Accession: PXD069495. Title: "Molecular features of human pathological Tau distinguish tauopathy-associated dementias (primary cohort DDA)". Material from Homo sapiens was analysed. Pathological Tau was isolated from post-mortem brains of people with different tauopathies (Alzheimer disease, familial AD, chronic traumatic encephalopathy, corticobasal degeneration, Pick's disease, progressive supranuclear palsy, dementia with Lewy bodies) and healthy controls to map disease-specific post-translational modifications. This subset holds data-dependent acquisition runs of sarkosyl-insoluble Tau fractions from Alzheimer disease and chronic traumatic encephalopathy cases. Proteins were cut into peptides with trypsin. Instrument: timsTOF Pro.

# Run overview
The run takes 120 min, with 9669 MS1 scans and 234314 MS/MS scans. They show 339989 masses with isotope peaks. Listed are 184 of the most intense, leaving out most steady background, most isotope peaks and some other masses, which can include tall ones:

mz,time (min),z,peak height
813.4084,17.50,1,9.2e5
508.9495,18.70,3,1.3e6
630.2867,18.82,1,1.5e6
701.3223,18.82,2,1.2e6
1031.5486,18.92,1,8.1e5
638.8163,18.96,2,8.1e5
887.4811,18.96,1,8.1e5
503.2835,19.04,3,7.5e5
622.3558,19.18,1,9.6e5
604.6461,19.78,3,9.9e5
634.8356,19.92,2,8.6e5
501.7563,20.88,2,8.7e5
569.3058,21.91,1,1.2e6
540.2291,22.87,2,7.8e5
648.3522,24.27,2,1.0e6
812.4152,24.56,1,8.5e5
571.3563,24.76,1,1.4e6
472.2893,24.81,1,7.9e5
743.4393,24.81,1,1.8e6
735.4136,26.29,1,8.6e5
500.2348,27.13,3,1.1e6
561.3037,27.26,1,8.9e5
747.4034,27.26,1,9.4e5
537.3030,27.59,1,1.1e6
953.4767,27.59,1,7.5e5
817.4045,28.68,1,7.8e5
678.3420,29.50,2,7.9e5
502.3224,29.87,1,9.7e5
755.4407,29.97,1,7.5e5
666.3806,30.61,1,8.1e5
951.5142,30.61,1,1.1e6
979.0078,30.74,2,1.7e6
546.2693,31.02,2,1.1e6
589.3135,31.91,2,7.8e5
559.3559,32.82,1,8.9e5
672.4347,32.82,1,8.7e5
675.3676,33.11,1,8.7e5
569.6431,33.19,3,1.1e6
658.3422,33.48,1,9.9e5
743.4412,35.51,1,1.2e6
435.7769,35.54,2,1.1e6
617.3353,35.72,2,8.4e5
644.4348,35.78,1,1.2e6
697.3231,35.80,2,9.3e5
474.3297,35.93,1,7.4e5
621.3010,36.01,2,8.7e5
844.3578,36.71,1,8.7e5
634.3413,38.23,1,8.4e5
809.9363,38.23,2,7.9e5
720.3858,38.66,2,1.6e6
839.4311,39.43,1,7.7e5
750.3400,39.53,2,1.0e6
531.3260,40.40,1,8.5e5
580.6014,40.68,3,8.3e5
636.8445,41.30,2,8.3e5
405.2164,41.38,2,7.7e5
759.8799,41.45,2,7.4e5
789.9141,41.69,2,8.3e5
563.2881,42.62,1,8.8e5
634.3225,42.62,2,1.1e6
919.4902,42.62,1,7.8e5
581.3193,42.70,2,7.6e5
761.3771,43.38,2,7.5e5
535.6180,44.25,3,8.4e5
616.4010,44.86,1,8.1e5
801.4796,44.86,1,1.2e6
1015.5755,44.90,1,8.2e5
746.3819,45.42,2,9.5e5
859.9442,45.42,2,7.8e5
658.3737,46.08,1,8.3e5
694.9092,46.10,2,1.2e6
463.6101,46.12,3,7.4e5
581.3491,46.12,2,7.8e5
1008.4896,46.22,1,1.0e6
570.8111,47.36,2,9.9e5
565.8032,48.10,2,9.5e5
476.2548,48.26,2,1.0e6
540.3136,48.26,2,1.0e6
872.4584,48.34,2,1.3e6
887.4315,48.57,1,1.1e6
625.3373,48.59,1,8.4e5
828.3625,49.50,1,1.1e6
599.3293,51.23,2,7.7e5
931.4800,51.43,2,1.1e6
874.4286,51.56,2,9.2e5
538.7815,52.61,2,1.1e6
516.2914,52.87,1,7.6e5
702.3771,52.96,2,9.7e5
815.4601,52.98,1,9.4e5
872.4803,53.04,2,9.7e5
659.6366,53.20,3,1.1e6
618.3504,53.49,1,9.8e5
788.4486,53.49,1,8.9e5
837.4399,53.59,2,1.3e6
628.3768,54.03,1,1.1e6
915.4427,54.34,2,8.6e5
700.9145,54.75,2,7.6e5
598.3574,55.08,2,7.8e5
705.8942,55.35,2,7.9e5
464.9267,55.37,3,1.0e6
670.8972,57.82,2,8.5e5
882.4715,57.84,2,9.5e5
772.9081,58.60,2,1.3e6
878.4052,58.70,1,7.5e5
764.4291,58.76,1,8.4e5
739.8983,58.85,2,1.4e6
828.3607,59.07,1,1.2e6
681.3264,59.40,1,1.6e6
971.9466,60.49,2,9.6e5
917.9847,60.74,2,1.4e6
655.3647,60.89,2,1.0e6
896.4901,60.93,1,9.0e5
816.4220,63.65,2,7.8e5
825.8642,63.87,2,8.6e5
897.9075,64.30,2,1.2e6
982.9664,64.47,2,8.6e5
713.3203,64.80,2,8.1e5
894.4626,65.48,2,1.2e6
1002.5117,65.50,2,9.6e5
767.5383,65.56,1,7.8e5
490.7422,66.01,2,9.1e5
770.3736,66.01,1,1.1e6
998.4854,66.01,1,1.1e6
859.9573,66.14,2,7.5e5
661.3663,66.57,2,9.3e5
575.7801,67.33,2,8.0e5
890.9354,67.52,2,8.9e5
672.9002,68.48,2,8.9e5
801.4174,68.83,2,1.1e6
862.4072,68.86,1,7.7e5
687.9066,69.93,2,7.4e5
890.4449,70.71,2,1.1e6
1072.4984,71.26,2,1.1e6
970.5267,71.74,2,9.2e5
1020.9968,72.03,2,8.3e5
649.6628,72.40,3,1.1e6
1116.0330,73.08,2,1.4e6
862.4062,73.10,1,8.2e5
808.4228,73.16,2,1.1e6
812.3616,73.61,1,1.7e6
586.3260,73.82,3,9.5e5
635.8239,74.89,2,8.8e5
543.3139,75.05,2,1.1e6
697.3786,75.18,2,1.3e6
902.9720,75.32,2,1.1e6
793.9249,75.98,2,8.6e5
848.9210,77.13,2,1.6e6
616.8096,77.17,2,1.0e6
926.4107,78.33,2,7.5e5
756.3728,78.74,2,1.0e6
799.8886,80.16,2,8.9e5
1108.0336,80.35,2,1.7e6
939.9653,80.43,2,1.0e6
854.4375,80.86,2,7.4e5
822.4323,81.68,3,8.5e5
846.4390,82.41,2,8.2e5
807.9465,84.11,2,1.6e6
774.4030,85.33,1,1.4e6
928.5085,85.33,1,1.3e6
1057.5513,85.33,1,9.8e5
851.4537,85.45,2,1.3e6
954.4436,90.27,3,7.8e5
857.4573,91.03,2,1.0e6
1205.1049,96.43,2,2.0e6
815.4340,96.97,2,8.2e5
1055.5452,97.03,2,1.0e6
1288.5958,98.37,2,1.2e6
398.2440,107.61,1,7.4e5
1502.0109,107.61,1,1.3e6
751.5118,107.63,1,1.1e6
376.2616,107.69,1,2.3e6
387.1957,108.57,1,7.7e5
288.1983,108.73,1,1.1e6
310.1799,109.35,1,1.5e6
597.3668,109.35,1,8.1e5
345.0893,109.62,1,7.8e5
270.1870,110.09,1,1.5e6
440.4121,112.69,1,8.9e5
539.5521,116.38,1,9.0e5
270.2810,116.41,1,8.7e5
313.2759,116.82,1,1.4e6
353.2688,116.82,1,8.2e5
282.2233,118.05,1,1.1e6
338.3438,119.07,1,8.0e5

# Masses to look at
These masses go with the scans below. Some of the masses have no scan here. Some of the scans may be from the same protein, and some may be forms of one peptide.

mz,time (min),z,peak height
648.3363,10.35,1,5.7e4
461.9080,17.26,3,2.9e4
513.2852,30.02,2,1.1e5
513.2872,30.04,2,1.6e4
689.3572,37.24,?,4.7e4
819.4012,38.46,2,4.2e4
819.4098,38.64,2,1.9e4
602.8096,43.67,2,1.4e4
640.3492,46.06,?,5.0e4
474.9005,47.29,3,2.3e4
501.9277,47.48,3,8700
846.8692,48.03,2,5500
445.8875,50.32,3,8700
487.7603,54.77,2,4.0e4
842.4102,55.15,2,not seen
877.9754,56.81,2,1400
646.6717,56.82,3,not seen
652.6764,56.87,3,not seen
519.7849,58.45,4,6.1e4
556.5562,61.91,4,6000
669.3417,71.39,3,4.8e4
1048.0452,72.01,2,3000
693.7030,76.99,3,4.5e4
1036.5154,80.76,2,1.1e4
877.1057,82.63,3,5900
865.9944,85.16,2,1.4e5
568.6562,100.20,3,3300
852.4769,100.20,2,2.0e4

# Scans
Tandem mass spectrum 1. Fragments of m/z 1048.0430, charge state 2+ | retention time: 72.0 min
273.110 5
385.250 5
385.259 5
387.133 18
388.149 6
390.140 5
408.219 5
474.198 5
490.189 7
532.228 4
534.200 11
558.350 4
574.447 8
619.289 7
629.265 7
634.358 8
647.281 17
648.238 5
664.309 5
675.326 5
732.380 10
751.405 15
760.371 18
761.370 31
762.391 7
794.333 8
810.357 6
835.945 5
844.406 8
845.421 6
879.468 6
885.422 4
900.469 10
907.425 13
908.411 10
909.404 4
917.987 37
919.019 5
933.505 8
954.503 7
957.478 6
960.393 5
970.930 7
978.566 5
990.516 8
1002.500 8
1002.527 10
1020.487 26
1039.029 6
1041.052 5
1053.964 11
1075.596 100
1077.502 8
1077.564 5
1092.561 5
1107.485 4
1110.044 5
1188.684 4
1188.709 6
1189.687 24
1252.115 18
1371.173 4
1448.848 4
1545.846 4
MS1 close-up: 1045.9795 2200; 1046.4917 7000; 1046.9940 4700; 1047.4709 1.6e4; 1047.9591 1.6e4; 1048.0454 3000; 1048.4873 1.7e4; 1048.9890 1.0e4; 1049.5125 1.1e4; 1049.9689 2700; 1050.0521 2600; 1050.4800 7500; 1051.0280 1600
Likeliest peptide: M[Oxidation]IPC[Propionamide]DFLIPVQTQHPIR [almost certain]
Source protein: Glucose-6-phosphate isomerase (GPI, P06744)
Annotated peaks:
ion	m/z
y3	385.26
y7	879.47
y8	978.57
y9	1075.60
y10	1188.68
y12	1448.85
y15^2	917.99
b4	532.23
b6	794.33
b8	1020.49
y13-H2O	1545.85
p-H2O^2	1039.03
internal-PC[Propionamide]D	387.13
internal-PC[Propionamide]DF	534.20
internal-PC[Propionamide]DFLI	760.37

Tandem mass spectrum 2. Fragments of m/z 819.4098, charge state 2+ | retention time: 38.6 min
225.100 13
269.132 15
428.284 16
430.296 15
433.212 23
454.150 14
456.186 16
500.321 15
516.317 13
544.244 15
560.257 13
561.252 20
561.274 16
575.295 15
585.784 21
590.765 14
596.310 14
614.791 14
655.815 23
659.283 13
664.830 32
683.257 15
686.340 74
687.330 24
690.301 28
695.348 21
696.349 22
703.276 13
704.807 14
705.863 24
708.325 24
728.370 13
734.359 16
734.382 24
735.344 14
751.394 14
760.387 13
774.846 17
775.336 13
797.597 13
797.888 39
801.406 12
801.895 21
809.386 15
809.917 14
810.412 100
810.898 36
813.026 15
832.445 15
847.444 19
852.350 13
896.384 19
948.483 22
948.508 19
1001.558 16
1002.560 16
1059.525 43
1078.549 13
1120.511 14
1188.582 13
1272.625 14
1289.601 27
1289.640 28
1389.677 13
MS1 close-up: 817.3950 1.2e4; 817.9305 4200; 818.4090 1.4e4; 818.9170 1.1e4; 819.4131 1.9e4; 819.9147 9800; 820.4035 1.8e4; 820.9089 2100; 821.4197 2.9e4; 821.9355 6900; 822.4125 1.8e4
Likeliest peptide: TFTTQE[Dehydrated]TITNAETAK [less likely]
Source protein: Glucose-6-phosphate isomerase (GPI, P06744), if the peptide is right
Annotated peaks:
ion	m/z
y7	734.36
y8	847.44
y9	948.51
y10	1059.53
y13	1389.68
y13^2	695.35
b6	690.30
y11-NH3^2	585.78
y13-H2O^2	686.34
b4-H2O	433.21
b5-H2O	561.27
p-H2O^2	810.41
p-NH3^2	810.90

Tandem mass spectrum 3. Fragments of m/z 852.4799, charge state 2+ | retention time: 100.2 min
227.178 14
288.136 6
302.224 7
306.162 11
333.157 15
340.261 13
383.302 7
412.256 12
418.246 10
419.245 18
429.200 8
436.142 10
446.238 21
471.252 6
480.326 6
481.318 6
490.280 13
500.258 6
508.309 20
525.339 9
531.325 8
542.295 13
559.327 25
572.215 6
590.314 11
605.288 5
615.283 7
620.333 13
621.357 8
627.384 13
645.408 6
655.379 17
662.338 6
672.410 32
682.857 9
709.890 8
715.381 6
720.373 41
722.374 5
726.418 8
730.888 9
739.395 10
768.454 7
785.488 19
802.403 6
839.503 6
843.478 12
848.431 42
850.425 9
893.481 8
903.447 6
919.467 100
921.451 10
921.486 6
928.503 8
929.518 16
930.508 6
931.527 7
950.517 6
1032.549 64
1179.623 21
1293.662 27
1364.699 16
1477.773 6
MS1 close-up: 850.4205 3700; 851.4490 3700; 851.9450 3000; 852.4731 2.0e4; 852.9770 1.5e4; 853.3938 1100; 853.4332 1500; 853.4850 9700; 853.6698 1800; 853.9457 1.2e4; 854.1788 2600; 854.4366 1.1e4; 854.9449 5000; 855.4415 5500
Likeliest peptide: ILLANFLAQTEALMR [almost certain]
Source protein: Glucose-6-phosphate isomerase (GPI, P06744)
Annotated peaks:
ion	m/z
y2	306.16
y3	419.25
y4	490.28
y6	720.37
y7	848.43
y8	919.47
y9	1032.55
y10	1179.62
y10^2	590.31
y11	1293.66
y12	1364.70
y12^2	682.86
y13	1477.77
y13^2	739.40
b2	227.18
b3	340.26
b5	525.34
b6	672.41
b7	785.49
y13-NH3^2	730.89
b5-NH3	508.31
b6-NH3	655.38
b8-NH3	839.50
p-H2O^2	843.48
internal-ANF	333.16
internal-LLAN	412.26
internal-LANF	446.24

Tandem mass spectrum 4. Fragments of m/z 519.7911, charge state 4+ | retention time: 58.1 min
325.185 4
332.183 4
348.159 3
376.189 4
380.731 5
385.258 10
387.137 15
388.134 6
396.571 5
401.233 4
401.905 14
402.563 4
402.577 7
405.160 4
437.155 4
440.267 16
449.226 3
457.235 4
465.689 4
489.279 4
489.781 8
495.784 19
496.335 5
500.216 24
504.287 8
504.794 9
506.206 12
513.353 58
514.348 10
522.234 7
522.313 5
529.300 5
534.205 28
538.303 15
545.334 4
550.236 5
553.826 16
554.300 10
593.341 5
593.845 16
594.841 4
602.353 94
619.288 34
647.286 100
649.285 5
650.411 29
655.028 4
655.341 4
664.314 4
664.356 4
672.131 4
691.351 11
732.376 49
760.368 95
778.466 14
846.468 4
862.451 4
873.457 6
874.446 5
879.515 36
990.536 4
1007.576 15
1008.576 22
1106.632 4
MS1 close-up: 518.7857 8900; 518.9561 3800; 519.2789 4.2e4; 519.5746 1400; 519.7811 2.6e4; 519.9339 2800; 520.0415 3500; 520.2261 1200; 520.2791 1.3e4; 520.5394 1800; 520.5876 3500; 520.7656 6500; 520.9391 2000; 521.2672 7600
Likeliest peptide: IPC[Propionamide]DFLIPVQTQHPIRK [almost certain]
Source protein: Glucose-6-phosphate isomerase (GPI, P06744)
Annotated peaks:
ion	m/z
y4	513.35
y5	650.41
y6	778.47
y7	879.52
y7^2	440.27
y8	1007.58
y8^2	504.29
y9	1106.63
y9^2	553.83
y10^2	602.35
y10^3	401.91
y14^2	846.47
y16^3	655.03
b4	500.22
b5	647.29
b6	760.37
b7	873.46
y8-NH3	990.54
y8-NH3^2	495.78
y10-H2O^2	593.34
y10-NH3^2	593.85
a5	619.29
a6	732.38
internal-PVQ	325.19
internal-DFL	376.19
internal-PC[Propionamide]D	387.14
internal-PC[Propionamide]DF	534.21
internal-C[Propionamide]DFL	550.24
internal-PVQTQH	691.35

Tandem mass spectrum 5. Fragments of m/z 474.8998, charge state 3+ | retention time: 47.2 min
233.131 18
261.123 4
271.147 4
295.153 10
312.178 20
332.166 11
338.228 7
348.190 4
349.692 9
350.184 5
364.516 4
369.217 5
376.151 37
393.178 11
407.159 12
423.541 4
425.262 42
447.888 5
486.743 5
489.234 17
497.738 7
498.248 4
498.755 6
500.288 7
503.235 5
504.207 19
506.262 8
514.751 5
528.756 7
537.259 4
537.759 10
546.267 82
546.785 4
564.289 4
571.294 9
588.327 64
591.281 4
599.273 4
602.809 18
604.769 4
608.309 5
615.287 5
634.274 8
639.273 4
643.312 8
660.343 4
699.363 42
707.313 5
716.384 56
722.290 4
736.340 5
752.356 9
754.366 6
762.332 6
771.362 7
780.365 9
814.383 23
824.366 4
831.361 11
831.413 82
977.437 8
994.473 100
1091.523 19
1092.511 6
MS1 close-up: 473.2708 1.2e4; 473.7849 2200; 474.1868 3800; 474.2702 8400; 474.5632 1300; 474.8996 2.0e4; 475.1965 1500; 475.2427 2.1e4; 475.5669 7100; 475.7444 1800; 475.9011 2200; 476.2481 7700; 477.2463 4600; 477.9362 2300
Likeliest peptide: AM[Oxidation]LPYDQYLHR [almost certain]
Source protein: Glucose-6-phosphate isomerase (GPI, P06744)
Annotated peaks:
ion	m/z
y2	312.18
y3	425.26
y4	588.33
y5	716.38
y6	831.41
y7	994.47
y7^2	497.74
y8	1091.52
y8^2	546.27
y8^3	364.52
y9^2	602.81
b3	332.17
b6	707.31
y2-NH3	295.15
y4-NH3	571.29
y5-NH3	699.36
y5-NH3^2	350.18
y6-NH3	814.38
y7-NH3	977.44
y8-H2O^2	537.26
y8-NH3^2	537.76
b6-CH4SO	643.31
b7-CH4SO	771.36
internal-PY	261.12
internal-PYD	376.15
internal-YDQ	407.16
internal-LPYD	489.23
internal-PYDQ	504.21

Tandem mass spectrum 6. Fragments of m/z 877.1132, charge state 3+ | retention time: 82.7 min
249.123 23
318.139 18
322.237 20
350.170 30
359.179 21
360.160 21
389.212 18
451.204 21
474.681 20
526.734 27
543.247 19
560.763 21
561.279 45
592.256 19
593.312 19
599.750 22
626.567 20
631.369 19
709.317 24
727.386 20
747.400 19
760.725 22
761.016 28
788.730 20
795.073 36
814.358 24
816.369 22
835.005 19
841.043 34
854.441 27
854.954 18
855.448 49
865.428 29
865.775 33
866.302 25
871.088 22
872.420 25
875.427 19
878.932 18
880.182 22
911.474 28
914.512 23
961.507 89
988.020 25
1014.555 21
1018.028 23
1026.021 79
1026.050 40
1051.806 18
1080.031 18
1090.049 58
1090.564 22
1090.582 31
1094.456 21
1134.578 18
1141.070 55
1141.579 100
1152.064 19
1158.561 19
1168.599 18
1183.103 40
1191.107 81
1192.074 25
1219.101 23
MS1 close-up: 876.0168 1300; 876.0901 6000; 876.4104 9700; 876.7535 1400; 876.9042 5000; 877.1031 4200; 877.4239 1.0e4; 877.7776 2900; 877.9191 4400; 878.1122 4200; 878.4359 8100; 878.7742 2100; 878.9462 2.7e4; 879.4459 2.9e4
Likeliest peptide: TFTTQETITNAETAKEWFLQAAK [highly likely]
Source protein: Glucose-6-phosphate isomerase (GPI, P06744)
Annotated peaks:
ion	m/z
y15^2	854.44
y17^2	961.51
y18^2	1026.02
y19^2	1090.05
y20^3	760.73
y21^2	1191.11
b2	249.12
b3	350.17
b16-NH3^2	875.43

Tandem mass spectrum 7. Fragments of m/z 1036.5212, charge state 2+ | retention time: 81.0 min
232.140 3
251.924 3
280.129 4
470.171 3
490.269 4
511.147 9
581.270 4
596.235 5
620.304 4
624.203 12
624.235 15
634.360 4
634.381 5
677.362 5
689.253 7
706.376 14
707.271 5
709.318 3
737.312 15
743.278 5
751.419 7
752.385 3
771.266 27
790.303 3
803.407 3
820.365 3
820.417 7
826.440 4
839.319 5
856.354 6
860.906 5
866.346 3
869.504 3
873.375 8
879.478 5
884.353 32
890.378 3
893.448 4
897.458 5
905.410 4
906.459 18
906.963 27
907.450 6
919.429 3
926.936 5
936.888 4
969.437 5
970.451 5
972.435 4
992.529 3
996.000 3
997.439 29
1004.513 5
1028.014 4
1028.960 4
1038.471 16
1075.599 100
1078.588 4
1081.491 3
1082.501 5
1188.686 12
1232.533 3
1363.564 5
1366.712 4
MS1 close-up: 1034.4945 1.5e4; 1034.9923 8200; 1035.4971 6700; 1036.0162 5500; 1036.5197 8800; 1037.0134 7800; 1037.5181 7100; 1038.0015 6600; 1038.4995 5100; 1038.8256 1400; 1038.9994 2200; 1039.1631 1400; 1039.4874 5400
Likeliest peptide: M[Oxidation]IPC[Trioxidation]DFLIPVQTQHPIR [about even]
Source protein: Glucose-6-phosphate isomerase (GPI, P06744), if the peptide is right
Annotated peaks:
ion	m/z
y6	751.42
y7	879.48
y9	1075.60
y10	1188.69
y15^2	906.46
b5	624.20
b6	771.27
b7	884.35
b8	997.44
y15-H2O^2	897.46
b6-CH4SO	707.27
b7-H2O	866.35
a6	743.28
a7	856.35
a8	969.44
p-CH4SO^2	1004.51
p-NH3^2	1028.01
internal-PC[Trioxidation]DF	511.15
internal-PC[Trioxidation]DFL	624.24
internal-PC[Trioxidation]DFLI	737.31
y15^2 iso1	906.96

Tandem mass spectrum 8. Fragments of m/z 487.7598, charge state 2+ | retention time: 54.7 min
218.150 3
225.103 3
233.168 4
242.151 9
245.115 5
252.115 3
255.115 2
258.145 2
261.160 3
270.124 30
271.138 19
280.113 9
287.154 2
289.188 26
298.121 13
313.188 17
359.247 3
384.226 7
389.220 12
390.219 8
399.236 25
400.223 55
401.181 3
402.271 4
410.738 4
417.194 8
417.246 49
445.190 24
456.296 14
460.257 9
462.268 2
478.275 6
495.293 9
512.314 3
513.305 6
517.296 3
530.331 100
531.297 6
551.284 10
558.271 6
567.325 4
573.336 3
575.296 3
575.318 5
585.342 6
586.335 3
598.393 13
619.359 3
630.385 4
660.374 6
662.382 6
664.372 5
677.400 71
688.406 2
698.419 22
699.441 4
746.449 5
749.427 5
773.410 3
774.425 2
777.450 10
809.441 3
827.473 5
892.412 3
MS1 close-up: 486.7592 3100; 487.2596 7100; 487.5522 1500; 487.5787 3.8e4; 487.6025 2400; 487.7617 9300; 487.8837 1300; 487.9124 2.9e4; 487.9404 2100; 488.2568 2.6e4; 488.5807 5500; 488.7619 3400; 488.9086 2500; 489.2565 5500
Likeliest peptide: [Glu->pyro-Glu]-EWFLQAAK [more likely than not]
Source protein: Glucose-6-phosphate isomerase (GPI, P06744), if the peptide is right
Annotated peaks:
ion	m/z
y2	218.15
y3	289.19
y4	417.25
y5	530.33
y6	677.40
b2	298.12
b3	445.19
b4	558.27
y4-H2O	399.24
y4-NH3	400.22
y5-NH3	513.31
y6-NH3	660.37
b2-H2O	280.11
a2	270.12
a3	417.19
internal-LQ	242.15
internal-FL	261.16
internal-LQA	313.19
internal-LQAA	384.23
internal-FLQ	389.22
internal-FLQA	460.26
internal-WFLQ	575.30

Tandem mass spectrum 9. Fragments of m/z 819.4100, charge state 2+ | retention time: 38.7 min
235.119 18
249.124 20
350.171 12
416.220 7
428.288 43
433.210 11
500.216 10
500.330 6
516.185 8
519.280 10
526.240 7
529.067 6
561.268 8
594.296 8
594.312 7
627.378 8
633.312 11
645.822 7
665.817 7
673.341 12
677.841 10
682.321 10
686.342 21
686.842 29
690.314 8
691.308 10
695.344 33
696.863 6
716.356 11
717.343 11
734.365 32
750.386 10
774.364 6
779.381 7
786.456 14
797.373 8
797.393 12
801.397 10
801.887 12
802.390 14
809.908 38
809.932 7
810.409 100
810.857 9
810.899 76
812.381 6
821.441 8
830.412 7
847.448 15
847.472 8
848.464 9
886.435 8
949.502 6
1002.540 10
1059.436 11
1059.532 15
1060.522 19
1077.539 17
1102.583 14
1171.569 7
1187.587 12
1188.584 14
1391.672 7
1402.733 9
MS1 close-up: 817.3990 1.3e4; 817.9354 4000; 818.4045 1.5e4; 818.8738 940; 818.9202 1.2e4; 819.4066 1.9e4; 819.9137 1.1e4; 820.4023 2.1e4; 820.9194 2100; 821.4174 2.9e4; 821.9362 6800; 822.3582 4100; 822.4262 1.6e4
Against scan 6, the neutral mass is about 991.51 Da lighter. The peaks in common include scan 6's b2 and b3. Shifted by that mass, divided by the ion's charge: that scan's y21^2 to 695.34 (y13^2 here).
Likeliest peptide: TFTT[Dehydrated]QETITNAETAK [more likely than not]
Source protein: Glucose-6-phosphate isomerase (GPI, P06744), if the peptide is right
Annotated peaks:
ion	m/z
y5	519.28
y6	633.31
y7	734.37
y8	847.45
y10	1077.54
y13^2	695.34
b2	249.12
b3	350.17
b4	433.21
b5	561.27
b6	690.31
y7-H2O	716.36
y7-NH3	717.34
y8-NH3	830.41
y10-H2O	1059.53
y10-NH3	1060.52
y11-H2O	1187.59
y11-NH3	1188.58
y11-H2O^2	594.30
y13-H2O^2	686.34
y13-NH3^2	686.84
b8-H2O	886.44
p-H2O^2	810.41
p-NH3^2	810.90

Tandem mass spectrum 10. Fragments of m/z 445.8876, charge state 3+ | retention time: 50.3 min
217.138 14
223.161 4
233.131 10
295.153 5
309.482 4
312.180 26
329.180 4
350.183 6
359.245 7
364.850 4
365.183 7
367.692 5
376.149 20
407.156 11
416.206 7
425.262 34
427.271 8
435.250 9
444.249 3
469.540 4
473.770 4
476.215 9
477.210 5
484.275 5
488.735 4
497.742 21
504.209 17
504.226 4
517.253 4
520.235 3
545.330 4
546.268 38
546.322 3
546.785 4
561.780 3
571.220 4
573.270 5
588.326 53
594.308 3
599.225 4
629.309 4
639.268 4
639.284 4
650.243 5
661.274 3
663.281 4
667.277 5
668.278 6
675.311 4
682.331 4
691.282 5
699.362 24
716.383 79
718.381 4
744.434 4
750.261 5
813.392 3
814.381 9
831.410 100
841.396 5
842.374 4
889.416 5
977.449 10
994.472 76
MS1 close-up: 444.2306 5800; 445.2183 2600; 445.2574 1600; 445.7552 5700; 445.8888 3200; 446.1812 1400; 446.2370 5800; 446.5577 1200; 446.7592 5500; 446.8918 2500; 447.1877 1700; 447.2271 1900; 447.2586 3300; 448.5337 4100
Compared with scan 5, the neutral mass is about 87.04 Da lighter. Shared peaks include scan 5's y2, y3, y4, y5, y6, y7, y7^2 and y8^2.
Likeliest peptide: MLPYDQYLHR [almost certain]
Source protein: Glucose-6-phosphate isomerase (GPI, P06744)
Annotated peaks:
ion	m/z
y2	312.18
y3	425.26
y4	588.33
y5	716.38
y6	831.41
y6^2	416.21
y7	994.47
y7^2	497.74
y8^2	546.27
y2-NH3	295.15
y5-NH3	699.36
y5-NH3^2	350.18
y6-H2O	813.39
y6-NH3	814.38
y7-NH3	977.45
y7-H2O^2	488.74
a2	217.14
internal-PYD	376.15
internal-YDQ	407.16
internal-PYDQ	504.21

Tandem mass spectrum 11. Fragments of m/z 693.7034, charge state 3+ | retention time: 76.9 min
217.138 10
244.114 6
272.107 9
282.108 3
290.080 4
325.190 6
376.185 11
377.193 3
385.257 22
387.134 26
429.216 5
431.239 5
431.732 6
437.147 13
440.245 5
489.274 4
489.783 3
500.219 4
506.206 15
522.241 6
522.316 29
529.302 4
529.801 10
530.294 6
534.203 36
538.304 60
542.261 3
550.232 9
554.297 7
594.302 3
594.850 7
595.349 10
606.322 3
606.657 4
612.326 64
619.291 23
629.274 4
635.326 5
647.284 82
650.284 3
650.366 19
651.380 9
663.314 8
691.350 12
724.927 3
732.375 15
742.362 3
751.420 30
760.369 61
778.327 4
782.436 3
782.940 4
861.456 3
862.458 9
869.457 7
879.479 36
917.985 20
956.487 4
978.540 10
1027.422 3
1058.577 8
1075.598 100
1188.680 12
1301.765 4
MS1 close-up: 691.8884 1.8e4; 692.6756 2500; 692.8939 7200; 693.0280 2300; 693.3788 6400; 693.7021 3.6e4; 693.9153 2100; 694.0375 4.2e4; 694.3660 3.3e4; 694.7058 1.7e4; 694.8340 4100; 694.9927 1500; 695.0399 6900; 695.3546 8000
Relative to scan 1, this peptide measures about 15.98 Da lighter. Shared peaks include that scan's y3, y7, y9, y10 and y15^2.
Likeliest peptide: MIPC[Propionamide]DFLIPVQTQHPIR [almost certain]
Source protein: Glucose-6-phosphate isomerase (GPI, P06744)
Annotated peaks:
ion	m/z
y3	385.26
y4	522.32
y5	650.37
y6	751.42
y7	879.48
y7^2	440.25
y8	978.54
y8^2	489.78
y9	1075.60
y9^2	538.30
y10	1188.68
y10^2	594.85
y11	1301.77
y11^2	651.38
y12^2	724.93
y13^2	782.44
y14^2	869.46
y15^2	917.99
y15^3	612.33
b6	778.33
y7-H2O	861.46
y7-NH3	862.46
y7-H2O^2	431.24
y7-NH3^2	431.73
y9-NH3	1058.58
y9-H2O^2	529.30
y9-NH3^2	529.80
a2	217.14
internal-PC[Propionamide]	272.11
internal-C[Propionamide]D	290.08
internal-DFL	376.19
internal-PC[Propionamide]D	387.13
internal-C[Propionamide]DF	437.15
internal-DFLI	489.27
internal-IPC[Propionamide]D	500.22
internal-PC[Propionamide]DF	534.20
internal-C[Propionamide]DFL	550.23
internal-PVQTQ	554.30
internal-PC[Propionamide]DFL	647.28
internal-PVQTQH	691.35
internal-PC[Propionamide]DFLI	760.37
y10^2 iso1	595.35
y13^2 iso1	782.94

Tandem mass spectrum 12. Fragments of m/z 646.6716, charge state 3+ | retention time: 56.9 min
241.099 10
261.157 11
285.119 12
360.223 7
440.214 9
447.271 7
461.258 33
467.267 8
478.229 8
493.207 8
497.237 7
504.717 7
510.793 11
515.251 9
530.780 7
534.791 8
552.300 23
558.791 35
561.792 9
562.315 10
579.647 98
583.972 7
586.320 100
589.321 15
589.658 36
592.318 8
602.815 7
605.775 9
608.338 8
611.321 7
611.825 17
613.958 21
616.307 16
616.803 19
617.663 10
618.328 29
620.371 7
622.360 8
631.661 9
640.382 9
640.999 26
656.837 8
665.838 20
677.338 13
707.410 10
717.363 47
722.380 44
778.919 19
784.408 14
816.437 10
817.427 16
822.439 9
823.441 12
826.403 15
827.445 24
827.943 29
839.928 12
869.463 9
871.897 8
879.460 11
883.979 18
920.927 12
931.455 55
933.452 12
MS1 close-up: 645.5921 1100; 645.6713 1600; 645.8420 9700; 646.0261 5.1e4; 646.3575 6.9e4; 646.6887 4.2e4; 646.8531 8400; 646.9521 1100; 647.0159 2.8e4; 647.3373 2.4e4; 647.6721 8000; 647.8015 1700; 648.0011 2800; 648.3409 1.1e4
Likeliest peptide: SNT[Dehydrated]PILVDGKDVMPEVNK [about even] / S[Dehydrated]NTPILVDGKDVMPEVNK [less likely]
The site of the modification is ambiguous.
Source protein: Glucose-6-phosphate isomerase (GPI, P06744)
Annotated peaks under the best match:
ion	m/z
y2	261.16
y3	360.22
y5	586.32
y6	717.36
y7	816.44
y8	931.46
y10^2	558.79
y11^2	616.31
y12^2	665.84
y13^2	722.38
y14^2	778.92
y15^2	827.45
y16^3	579.65
y17^3	617.66
b3	285.12
b6	608.34
b7	707.41
b8	822.44
b9	879.46
b11^2	561.79
b12^2	611.32
y12-H2O^2	656.84
b5-NH3	478.23
b12-NH3^2	602.82
p-NH3^3	641.00
internal-PEVN	440.21
y15^2 iso1	827.94

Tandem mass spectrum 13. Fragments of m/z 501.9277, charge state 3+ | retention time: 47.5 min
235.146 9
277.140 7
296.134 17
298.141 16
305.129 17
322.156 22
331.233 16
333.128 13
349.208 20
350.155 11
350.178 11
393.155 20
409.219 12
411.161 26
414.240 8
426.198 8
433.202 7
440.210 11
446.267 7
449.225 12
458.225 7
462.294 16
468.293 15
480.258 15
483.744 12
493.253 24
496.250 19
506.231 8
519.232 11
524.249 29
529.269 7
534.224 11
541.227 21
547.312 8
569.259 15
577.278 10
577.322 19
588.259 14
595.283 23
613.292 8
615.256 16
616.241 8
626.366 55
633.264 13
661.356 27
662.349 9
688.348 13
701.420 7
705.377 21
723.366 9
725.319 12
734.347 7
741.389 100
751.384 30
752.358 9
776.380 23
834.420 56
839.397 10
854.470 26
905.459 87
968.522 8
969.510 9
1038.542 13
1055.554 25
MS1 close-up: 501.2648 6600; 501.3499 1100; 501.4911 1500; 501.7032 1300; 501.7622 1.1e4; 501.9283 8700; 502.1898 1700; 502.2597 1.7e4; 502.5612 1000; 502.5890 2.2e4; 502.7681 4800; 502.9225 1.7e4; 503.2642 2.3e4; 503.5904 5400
Likeliest peptide: WYVSNIDGTHIAK [almost certain]
Source protein: Glucose-6-phosphate isomerase (GPI, P06744)
Annotated peaks:
ion	m/z
y3	331.23
y4	468.29
y6	626.37
y7	741.39
y8	854.47
y9	968.52
y10	1055.55
b2	350.16
b3	449.23
y7-H2O	723.37
y10-NH3	1038.54
b5-NH3	633.26
a2	322.16
p-NH3^3	496.25
internal-GTHI	409.22
internal-VSNI	414.24

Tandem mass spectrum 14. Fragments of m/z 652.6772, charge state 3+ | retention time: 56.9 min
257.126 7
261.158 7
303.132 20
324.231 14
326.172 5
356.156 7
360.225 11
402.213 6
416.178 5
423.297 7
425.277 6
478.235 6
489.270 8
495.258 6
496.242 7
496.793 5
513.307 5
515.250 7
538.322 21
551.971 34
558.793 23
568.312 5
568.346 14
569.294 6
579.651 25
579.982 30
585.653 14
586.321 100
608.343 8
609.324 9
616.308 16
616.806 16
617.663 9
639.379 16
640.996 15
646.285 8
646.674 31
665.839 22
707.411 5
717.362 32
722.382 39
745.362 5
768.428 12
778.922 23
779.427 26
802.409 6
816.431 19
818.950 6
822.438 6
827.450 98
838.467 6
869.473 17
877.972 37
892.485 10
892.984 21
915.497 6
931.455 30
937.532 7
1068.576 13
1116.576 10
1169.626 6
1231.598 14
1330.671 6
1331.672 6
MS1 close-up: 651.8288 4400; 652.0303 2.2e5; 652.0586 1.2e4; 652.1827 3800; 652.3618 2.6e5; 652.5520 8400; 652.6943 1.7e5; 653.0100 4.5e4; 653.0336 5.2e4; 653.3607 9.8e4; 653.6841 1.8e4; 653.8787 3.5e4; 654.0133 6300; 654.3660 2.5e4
Likeliest peptide: SNTPILVDGKDVMPEVNK [almost certain]
Source protein: Glucose-6-phosphate isomerase (GPI, P06744)
Annotated peaks:
ion	m/z
y2	261.16
y3	360.23
y4	489.27
y5	586.32
y6	717.36
y7	816.43
y8	931.46
y10	1116.58
y10^2	558.79
y11	1231.60
y11^2	616.31
y12	1330.67
y12^2	665.84
y13^2	722.38
y14^2	778.92
y15^2	827.45
y15^3	551.97
y16^2	877.97
y16^3	585.65
b3	303.13
y5-H2O	568.31
y5-NH3	569.29
b5-H2O	495.26
b5-NH3	496.24
b6-H2O	608.34
b6-NH3	609.32
b7-H2O	707.41
b8-H2O	822.44
p-H2O^3	646.67
internal-PIL	324.23
internal-PEV	326.17
internal-DGKD	416.18
internal-PILV	423.30
internal-TPIL	425.28
internal-PILVD	538.32
y11^2 iso1	616.81
y14^2 iso1	779.43
y12 iso1	1331.67

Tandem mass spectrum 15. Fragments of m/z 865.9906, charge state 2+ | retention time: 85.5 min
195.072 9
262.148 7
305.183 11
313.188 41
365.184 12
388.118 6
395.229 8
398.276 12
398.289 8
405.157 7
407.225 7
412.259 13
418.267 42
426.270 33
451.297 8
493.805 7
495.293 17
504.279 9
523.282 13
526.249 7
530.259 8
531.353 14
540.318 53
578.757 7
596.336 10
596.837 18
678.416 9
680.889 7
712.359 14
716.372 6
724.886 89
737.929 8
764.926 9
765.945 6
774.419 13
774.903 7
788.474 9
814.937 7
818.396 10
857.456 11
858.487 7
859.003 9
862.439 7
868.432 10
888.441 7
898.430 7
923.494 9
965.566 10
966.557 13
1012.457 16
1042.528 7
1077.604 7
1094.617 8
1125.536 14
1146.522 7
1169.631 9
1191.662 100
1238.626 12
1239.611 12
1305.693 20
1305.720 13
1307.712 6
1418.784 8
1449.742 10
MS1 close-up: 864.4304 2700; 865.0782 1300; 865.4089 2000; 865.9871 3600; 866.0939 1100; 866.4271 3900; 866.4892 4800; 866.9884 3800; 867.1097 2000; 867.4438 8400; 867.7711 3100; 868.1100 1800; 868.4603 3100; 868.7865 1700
Likeliest peptide: LAQLNPESSLFIIASK [almost certain]
Source protein: Glucose-6-phosphate isomerase (GPI, P06744)
Annotated peaks:
ion	m/z
y3	305.18
y4	418.27
y5	531.35
y6	678.42
y9	965.57
y10	1094.62
y11	1191.66
y11^2	596.34
y12	1305.69
y13	1418.78
b3	313.19
b4	426.27
b5	540.32
y10-NH3	1077.60
y14-H2O^2	764.93
b5-NH3	523.28
a4	398.28

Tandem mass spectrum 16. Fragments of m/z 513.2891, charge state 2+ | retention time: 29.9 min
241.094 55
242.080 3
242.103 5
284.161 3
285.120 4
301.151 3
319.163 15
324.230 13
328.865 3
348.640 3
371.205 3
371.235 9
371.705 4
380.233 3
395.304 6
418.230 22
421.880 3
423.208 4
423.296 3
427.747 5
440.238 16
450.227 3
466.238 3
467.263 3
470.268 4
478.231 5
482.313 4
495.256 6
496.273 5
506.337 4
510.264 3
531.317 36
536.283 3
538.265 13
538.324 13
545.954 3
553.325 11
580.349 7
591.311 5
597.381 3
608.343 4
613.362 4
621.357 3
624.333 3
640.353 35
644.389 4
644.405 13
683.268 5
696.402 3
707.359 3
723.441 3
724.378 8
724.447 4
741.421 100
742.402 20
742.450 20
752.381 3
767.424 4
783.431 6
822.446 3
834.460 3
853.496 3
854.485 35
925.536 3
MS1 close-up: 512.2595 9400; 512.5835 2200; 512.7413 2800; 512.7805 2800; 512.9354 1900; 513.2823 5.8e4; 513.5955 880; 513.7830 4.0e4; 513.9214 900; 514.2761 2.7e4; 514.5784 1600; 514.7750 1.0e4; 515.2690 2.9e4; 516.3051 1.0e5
Likeliest peptide: SNT[Dehydrated]PILVDGK [about even] / S[Dehydrated]NTPILVDGK [less likely]
The site of the modification is ambiguous.
Source protein: Glucose-6-phosphate isomerase (GPI, P06744)
Annotated peaks under the best match:
ion	m/z
y3	319.16
y4	418.23
y5	531.32
y6	644.41
y7^2	371.24
b3	285.12
b5	495.26
b6	608.34
b8	822.45
y3-H2O	301.15
y7-H2O	723.44
b5-NH3	478.23
b6-NH3	591.31
a5	467.26
a6	580.35
internal-PIL	324.23
internal-PILVD	538.32

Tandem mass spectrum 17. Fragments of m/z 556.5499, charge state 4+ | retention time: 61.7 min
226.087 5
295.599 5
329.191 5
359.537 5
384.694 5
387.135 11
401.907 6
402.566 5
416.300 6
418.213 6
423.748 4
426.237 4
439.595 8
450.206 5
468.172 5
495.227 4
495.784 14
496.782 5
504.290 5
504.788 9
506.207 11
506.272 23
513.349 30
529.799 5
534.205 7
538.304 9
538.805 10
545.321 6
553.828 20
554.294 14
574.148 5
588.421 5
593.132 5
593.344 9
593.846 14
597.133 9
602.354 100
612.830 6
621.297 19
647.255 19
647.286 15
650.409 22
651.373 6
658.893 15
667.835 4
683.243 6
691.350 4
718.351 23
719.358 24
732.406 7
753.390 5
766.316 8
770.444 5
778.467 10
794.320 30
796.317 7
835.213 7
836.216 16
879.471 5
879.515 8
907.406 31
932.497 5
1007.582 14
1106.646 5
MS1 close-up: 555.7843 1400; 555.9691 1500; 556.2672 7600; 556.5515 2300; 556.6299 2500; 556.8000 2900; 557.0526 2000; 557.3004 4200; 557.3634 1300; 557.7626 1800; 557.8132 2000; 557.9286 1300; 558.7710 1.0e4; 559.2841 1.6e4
Against scan 1, this peptide measures about 128.10 Da heavier. Recurring here: scan 1's b6. Moved by the same mass: that scan's y3 to 513.35 (y4 here), y7 to 1007.58 (y8 here), y8 to 1106.65 (y9 here).
Likeliest peptide: M[Oxidation]IPC[Propionamide]DFLIPVQTQHPIRK [almost certain]
Source protein: Glucose-6-phosphate isomerase (GPI, P06744)
Annotated peaks:
ion	m/z
y3	416.30
y4	513.35
y5	650.41
y6	778.47
y7	879.52
y8	1007.58
y8^2	504.29
y9	1106.65
y9^2	553.83
y10^2	602.35
y10^3	401.91
y11^2	658.89
y11^3	439.60
b5	647.26
b6	794.32
b7	907.41
y8-NH3^2	495.78
y9-NH3^2	545.32
y10-H2O^2	593.34
y10-NH3^2	593.85
internal-PC[Propionamide]D	387.14
internal-PVQT	426.24
internal-QTQH	495.23
internal-PC[Propionamide]DF	534.21
internal-PVQTQ	554.29
internal-PC[Propionamide]DFL	647.29
internal-PVQTQH	691.35

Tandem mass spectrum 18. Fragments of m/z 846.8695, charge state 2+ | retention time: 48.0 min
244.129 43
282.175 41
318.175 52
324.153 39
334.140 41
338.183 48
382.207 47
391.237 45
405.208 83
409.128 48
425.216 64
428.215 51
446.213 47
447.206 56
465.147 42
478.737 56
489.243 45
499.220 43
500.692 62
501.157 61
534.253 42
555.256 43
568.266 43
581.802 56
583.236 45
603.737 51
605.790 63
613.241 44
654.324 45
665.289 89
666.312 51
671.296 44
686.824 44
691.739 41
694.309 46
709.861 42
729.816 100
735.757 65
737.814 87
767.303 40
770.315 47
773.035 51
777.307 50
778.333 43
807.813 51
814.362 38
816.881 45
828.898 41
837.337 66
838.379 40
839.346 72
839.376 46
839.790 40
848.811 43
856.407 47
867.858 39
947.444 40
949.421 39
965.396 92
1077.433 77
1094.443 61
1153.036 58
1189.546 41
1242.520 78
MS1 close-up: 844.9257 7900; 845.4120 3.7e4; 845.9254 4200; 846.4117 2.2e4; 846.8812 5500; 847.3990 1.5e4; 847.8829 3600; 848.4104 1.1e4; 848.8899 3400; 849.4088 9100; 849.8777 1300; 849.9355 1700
Likeliest peptide: FAAYFQQGDMESNGK [almost certain]
Source protein: Glucose-6-phosphate isomerase (GPI, P06744)
Annotated peaks:
ion	m/z
y3	318.18
y4	405.21
y5	534.25
y6	665.29
y8	837.34
y9	965.40
y13^2	737.81
b7-H2O	838.38
b7-NH3	839.38

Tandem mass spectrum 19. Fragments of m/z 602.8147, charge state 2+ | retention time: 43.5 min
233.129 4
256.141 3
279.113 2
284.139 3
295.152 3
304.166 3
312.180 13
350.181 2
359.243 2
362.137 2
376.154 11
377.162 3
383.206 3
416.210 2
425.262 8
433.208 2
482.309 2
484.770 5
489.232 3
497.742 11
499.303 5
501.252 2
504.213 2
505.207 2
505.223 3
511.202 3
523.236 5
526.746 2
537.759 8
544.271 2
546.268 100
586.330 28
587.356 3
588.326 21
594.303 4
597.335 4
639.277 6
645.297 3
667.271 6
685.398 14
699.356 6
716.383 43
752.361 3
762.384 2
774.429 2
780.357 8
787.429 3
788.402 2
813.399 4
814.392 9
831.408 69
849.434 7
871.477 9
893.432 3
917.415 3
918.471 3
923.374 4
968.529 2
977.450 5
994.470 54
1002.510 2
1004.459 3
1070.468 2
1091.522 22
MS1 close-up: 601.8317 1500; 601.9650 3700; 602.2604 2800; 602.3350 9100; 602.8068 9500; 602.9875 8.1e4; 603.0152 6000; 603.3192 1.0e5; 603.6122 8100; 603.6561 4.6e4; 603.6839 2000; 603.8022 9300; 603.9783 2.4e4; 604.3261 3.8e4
Compared with scan 10, this peptide measures about 131.03 Da lighter. The peaks in common include that scan's y3, y4, y5, y6, y6^2, y7, y7^2 and y8^2.
Likeliest peptide: LPYDQYLHR [almost certain]
Source protein: Glucose-6-phosphate isomerase (GPI, P06744)
Annotated peaks:
ion	m/z
y2	312.18
y3	425.26
y4	588.33
y5	716.38
y6	831.41
y6^2	416.21
y7	994.47
y7^2	497.74
y8	1091.52
y8^2	546.27
b4	489.23
b6	780.36
b7	893.43
y2-NH3	295.15
y5-NH3	699.36
y5-NH3^2	350.18
y6-H2O	813.40
y6-NH3	814.39
y7-NH3	977.45
y8-NH3^2	537.76
a6	752.36
p-NH3^2	594.30
internal-PYDQY	667.27

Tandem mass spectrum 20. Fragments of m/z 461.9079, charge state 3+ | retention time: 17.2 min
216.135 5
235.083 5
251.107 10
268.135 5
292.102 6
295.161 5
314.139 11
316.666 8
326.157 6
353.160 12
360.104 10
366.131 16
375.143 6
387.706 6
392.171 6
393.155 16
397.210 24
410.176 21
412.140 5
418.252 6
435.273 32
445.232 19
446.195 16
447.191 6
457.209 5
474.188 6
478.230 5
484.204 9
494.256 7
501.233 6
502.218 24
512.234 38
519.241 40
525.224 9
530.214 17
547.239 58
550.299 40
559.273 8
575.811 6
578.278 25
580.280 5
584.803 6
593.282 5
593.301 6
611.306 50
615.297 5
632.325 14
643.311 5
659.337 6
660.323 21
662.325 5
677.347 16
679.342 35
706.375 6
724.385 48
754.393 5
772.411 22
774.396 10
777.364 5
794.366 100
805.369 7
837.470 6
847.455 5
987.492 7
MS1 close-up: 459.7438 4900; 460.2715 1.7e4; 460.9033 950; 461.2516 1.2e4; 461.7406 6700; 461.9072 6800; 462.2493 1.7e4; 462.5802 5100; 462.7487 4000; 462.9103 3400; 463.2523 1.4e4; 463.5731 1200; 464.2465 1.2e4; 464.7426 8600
Likeliest peptide: TNHGHILVDYSK [almost certain]
Source protein: Glucose-6-phosphate isomerase (GPI, P06744)
Annotated peaks:
ion	m/z
y3	397.21
y4	512.23
y5	611.31
y6	724.39
y7	837.47
y10^2	584.80
b3	353.16
b4	410.18
b5	547.24
b6	660.32
b9	987.49
b9^2	494.26
y2-H2O	216.14
y5-H2O	593.30
y6-H2O	706.38
y10-H2O^2	575.81
b4-H2O	392.17
b4-NH3	393.16
b5-NH3	530.21
a5	519.24
a6	632.33
internal-DYS	366.13
internal-HGHI	445.23

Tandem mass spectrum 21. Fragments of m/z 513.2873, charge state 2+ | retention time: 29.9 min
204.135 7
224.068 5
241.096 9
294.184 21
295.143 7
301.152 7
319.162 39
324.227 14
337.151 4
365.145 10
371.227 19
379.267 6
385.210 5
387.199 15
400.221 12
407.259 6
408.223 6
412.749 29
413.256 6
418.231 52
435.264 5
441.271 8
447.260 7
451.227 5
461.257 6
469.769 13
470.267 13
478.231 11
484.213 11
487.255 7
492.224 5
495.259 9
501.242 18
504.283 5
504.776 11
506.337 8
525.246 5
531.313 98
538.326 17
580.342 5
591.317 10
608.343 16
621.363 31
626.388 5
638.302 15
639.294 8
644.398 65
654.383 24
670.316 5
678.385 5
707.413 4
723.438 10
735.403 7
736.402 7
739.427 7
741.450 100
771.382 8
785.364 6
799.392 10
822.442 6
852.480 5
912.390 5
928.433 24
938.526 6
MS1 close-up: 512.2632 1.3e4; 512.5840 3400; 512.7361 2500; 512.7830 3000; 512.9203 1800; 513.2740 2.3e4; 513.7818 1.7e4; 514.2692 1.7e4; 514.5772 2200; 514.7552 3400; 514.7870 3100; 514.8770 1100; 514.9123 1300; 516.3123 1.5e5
Likeliest peptide: SNT[Dehydrated]PILVDGK [highly likely]
Source protein: Glucose-6-phosphate isomerase (GPI, P06744)
Annotated peaks:
ion	m/z
y2	204.14
y3	319.16
y4	418.23
y5	531.31
y6	644.40
y7	741.45
y7^2	371.23
y8^2	412.75
y9	938.53
y9^2	469.77
b5	495.26
b6	608.34
b7	707.41
b8	822.44
y3-H2O	301.15
y4-H2O	400.22
y6-H2O	626.39
y7-H2O	723.44
y9-NH3^2	461.26
b4-NH3	365.15
b5-NH3	478.23
b6-NH3	591.32
p-H2O^2	504.28
p-NH3^2	504.78
internal-T[Dehydrated]PI	294.18
internal-NT[Dehydrated]P	295.14
internal-PIL	324.23
internal-LVDG	385.21
internal-NT[Dehydrated]PI	408.22
internal-ILVD	441.27
internal-PILVD	538.33
y9^2 iso1	470.27

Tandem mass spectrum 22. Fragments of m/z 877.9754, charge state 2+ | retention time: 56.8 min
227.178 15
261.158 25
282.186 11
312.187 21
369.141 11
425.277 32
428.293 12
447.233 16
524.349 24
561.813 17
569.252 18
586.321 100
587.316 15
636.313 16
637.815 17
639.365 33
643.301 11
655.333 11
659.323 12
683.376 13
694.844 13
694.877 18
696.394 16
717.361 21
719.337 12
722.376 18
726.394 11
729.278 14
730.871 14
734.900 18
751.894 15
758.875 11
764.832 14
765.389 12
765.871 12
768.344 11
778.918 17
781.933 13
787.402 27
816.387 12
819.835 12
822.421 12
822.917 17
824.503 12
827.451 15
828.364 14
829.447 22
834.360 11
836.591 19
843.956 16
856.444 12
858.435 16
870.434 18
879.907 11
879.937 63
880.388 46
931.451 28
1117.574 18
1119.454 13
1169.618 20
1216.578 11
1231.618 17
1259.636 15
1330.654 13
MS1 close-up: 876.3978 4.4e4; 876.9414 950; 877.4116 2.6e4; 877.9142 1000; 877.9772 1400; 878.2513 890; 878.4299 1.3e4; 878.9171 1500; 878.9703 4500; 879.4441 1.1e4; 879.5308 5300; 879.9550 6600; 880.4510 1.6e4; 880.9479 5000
Relative to scan 14, the neutral mass is about 201.07 Da lighter. Shared peaks include scan 14's y5, y6, y8, y11, y12, y13^2, y14^2 and y15^2.
Likeliest peptide: TPILVDGKDVMPEVNK [almost certain]
Source protein: Glucose-6-phosphate isomerase (GPI, P06744)
Annotated peaks:
ion	m/z
y2	261.16
y5	586.32
y6	717.36
y8	931.45
y11	1231.62
y12	1330.65
y13^2	722.38
y14^2	778.92
y15^2	827.45
b3	312.19
b4	425.28
b5	524.35
b6	639.37
b7	696.39
b8	824.50
b11	1169.62

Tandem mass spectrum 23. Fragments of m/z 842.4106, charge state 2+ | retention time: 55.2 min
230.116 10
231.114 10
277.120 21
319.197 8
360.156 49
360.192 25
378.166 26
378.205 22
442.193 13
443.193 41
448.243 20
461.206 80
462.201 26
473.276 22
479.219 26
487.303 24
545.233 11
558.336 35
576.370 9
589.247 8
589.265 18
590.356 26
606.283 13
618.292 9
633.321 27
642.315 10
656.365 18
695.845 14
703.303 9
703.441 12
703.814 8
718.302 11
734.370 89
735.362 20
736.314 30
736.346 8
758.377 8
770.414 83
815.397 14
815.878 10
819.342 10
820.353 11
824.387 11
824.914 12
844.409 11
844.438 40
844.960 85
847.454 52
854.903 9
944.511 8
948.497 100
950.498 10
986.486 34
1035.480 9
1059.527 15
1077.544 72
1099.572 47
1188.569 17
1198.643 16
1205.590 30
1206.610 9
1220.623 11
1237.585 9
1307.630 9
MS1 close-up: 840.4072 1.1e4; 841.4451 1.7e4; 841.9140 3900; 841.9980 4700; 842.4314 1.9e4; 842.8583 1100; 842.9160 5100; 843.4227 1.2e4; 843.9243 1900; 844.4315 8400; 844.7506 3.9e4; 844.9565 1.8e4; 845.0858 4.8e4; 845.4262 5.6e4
Likeliest peptide: [Formyl]-TFTTQETITNAETAK [highly likely]
Source protein: Glucose-6-phosphate isomerase (GPI, P06744)
Annotated peaks:
ion	m/z
y3	319.20
y4	448.24
y6	633.32
y7	734.37
y8	847.45
y9	948.50
y10	1077.54
y11	1205.59
b2	277.12
b3	378.17
b4	479.22
b6	736.31
y10-H2O	1059.53
y11-NH3	1188.57
y13-NH3^2	695.85
b3-H2O	360.16
b4-H2O	461.21
b5-H2O	589.27
b6-H2O	718.30
b7-H2O	819.34
internal-TQ	230.12

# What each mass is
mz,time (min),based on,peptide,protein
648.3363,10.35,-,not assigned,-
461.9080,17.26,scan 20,TNHGHILVDYSK,GPI
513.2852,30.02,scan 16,SNT[Dehydrated]PILVDGK (site uncertain),GPI
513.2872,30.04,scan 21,SNT[Dehydrated]PILVDGK,GPI
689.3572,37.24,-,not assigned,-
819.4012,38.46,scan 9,TFTT[Dehydrated]QETITNAETAK (uncertain),"GPI, if the peptide is right"
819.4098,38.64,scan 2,TFTTQE[Dehydrated]TITNAETAK (only a guess),"GPI, if the peptide is right"
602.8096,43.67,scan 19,LPYDQYLHR,GPI
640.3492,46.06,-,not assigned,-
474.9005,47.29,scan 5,AM[Oxidation]LPYDQYLHR,GPI
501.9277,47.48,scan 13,WYVSNIDGTHIAK,GPI
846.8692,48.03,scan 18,FAAYFQQGDMESNGK,GPI
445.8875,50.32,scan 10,MLPYDQYLHR,GPI
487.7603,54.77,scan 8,[Glu->pyro-Glu]-EWFLQAAK (uncertain),"GPI, if the peptide is right"
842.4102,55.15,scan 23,[Formyl]-TFTTQETITNAETAK,GPI
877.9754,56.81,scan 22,TPILVDGKDVMPEVNK,GPI
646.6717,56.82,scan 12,SNT[Dehydrated]PILVDGKDVMPEVNK (site uncertain),GPI
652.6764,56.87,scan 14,SNTPILVDGKDVMPEVNK,GPI
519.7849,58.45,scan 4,IPC[Propionamide]DFLIPVQTQHPIRK,GPI
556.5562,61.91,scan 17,M[Oxidation]IPC[Propionamide]DFLIPVQTQHPIRK,GPI
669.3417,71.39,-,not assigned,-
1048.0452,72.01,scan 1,M[Oxidation]IPC[Propionamide]DFLIPVQTQHPIR,GPI
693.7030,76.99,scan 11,MIPC[Propionamide]DFLIPVQTQHPIR,GPI
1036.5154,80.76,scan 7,M[Oxidation]IPC[Trioxidation]DFLIPVQTQHPIR (only a guess),"GPI, if the peptide is right"
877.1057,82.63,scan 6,TFTTQETITNAETAKEWFLQAAK,GPI
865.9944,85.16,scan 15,LAQLNPESSLFIIASK,GPI
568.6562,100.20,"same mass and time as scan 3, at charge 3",ILLANFLAQTEALMR,GPI
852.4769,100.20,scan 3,ILLANFLAQTEALMR,GPI

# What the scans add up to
- Scans 1, 3, 4, 5, 6, 10, 11, 12, 13, 14, 15, 16, 17, 18, 19, 20, 21, 22 and 23: 16 peptides of Glucose-6-phosphate isomerase (GPI, P06744). These scans cover residues 46-57, 107-124, 182-194, 196-234, 337-362, 401-418 and 424-438 of its 558 residues. Scans 2, 7, 8 and 9 may belong here too.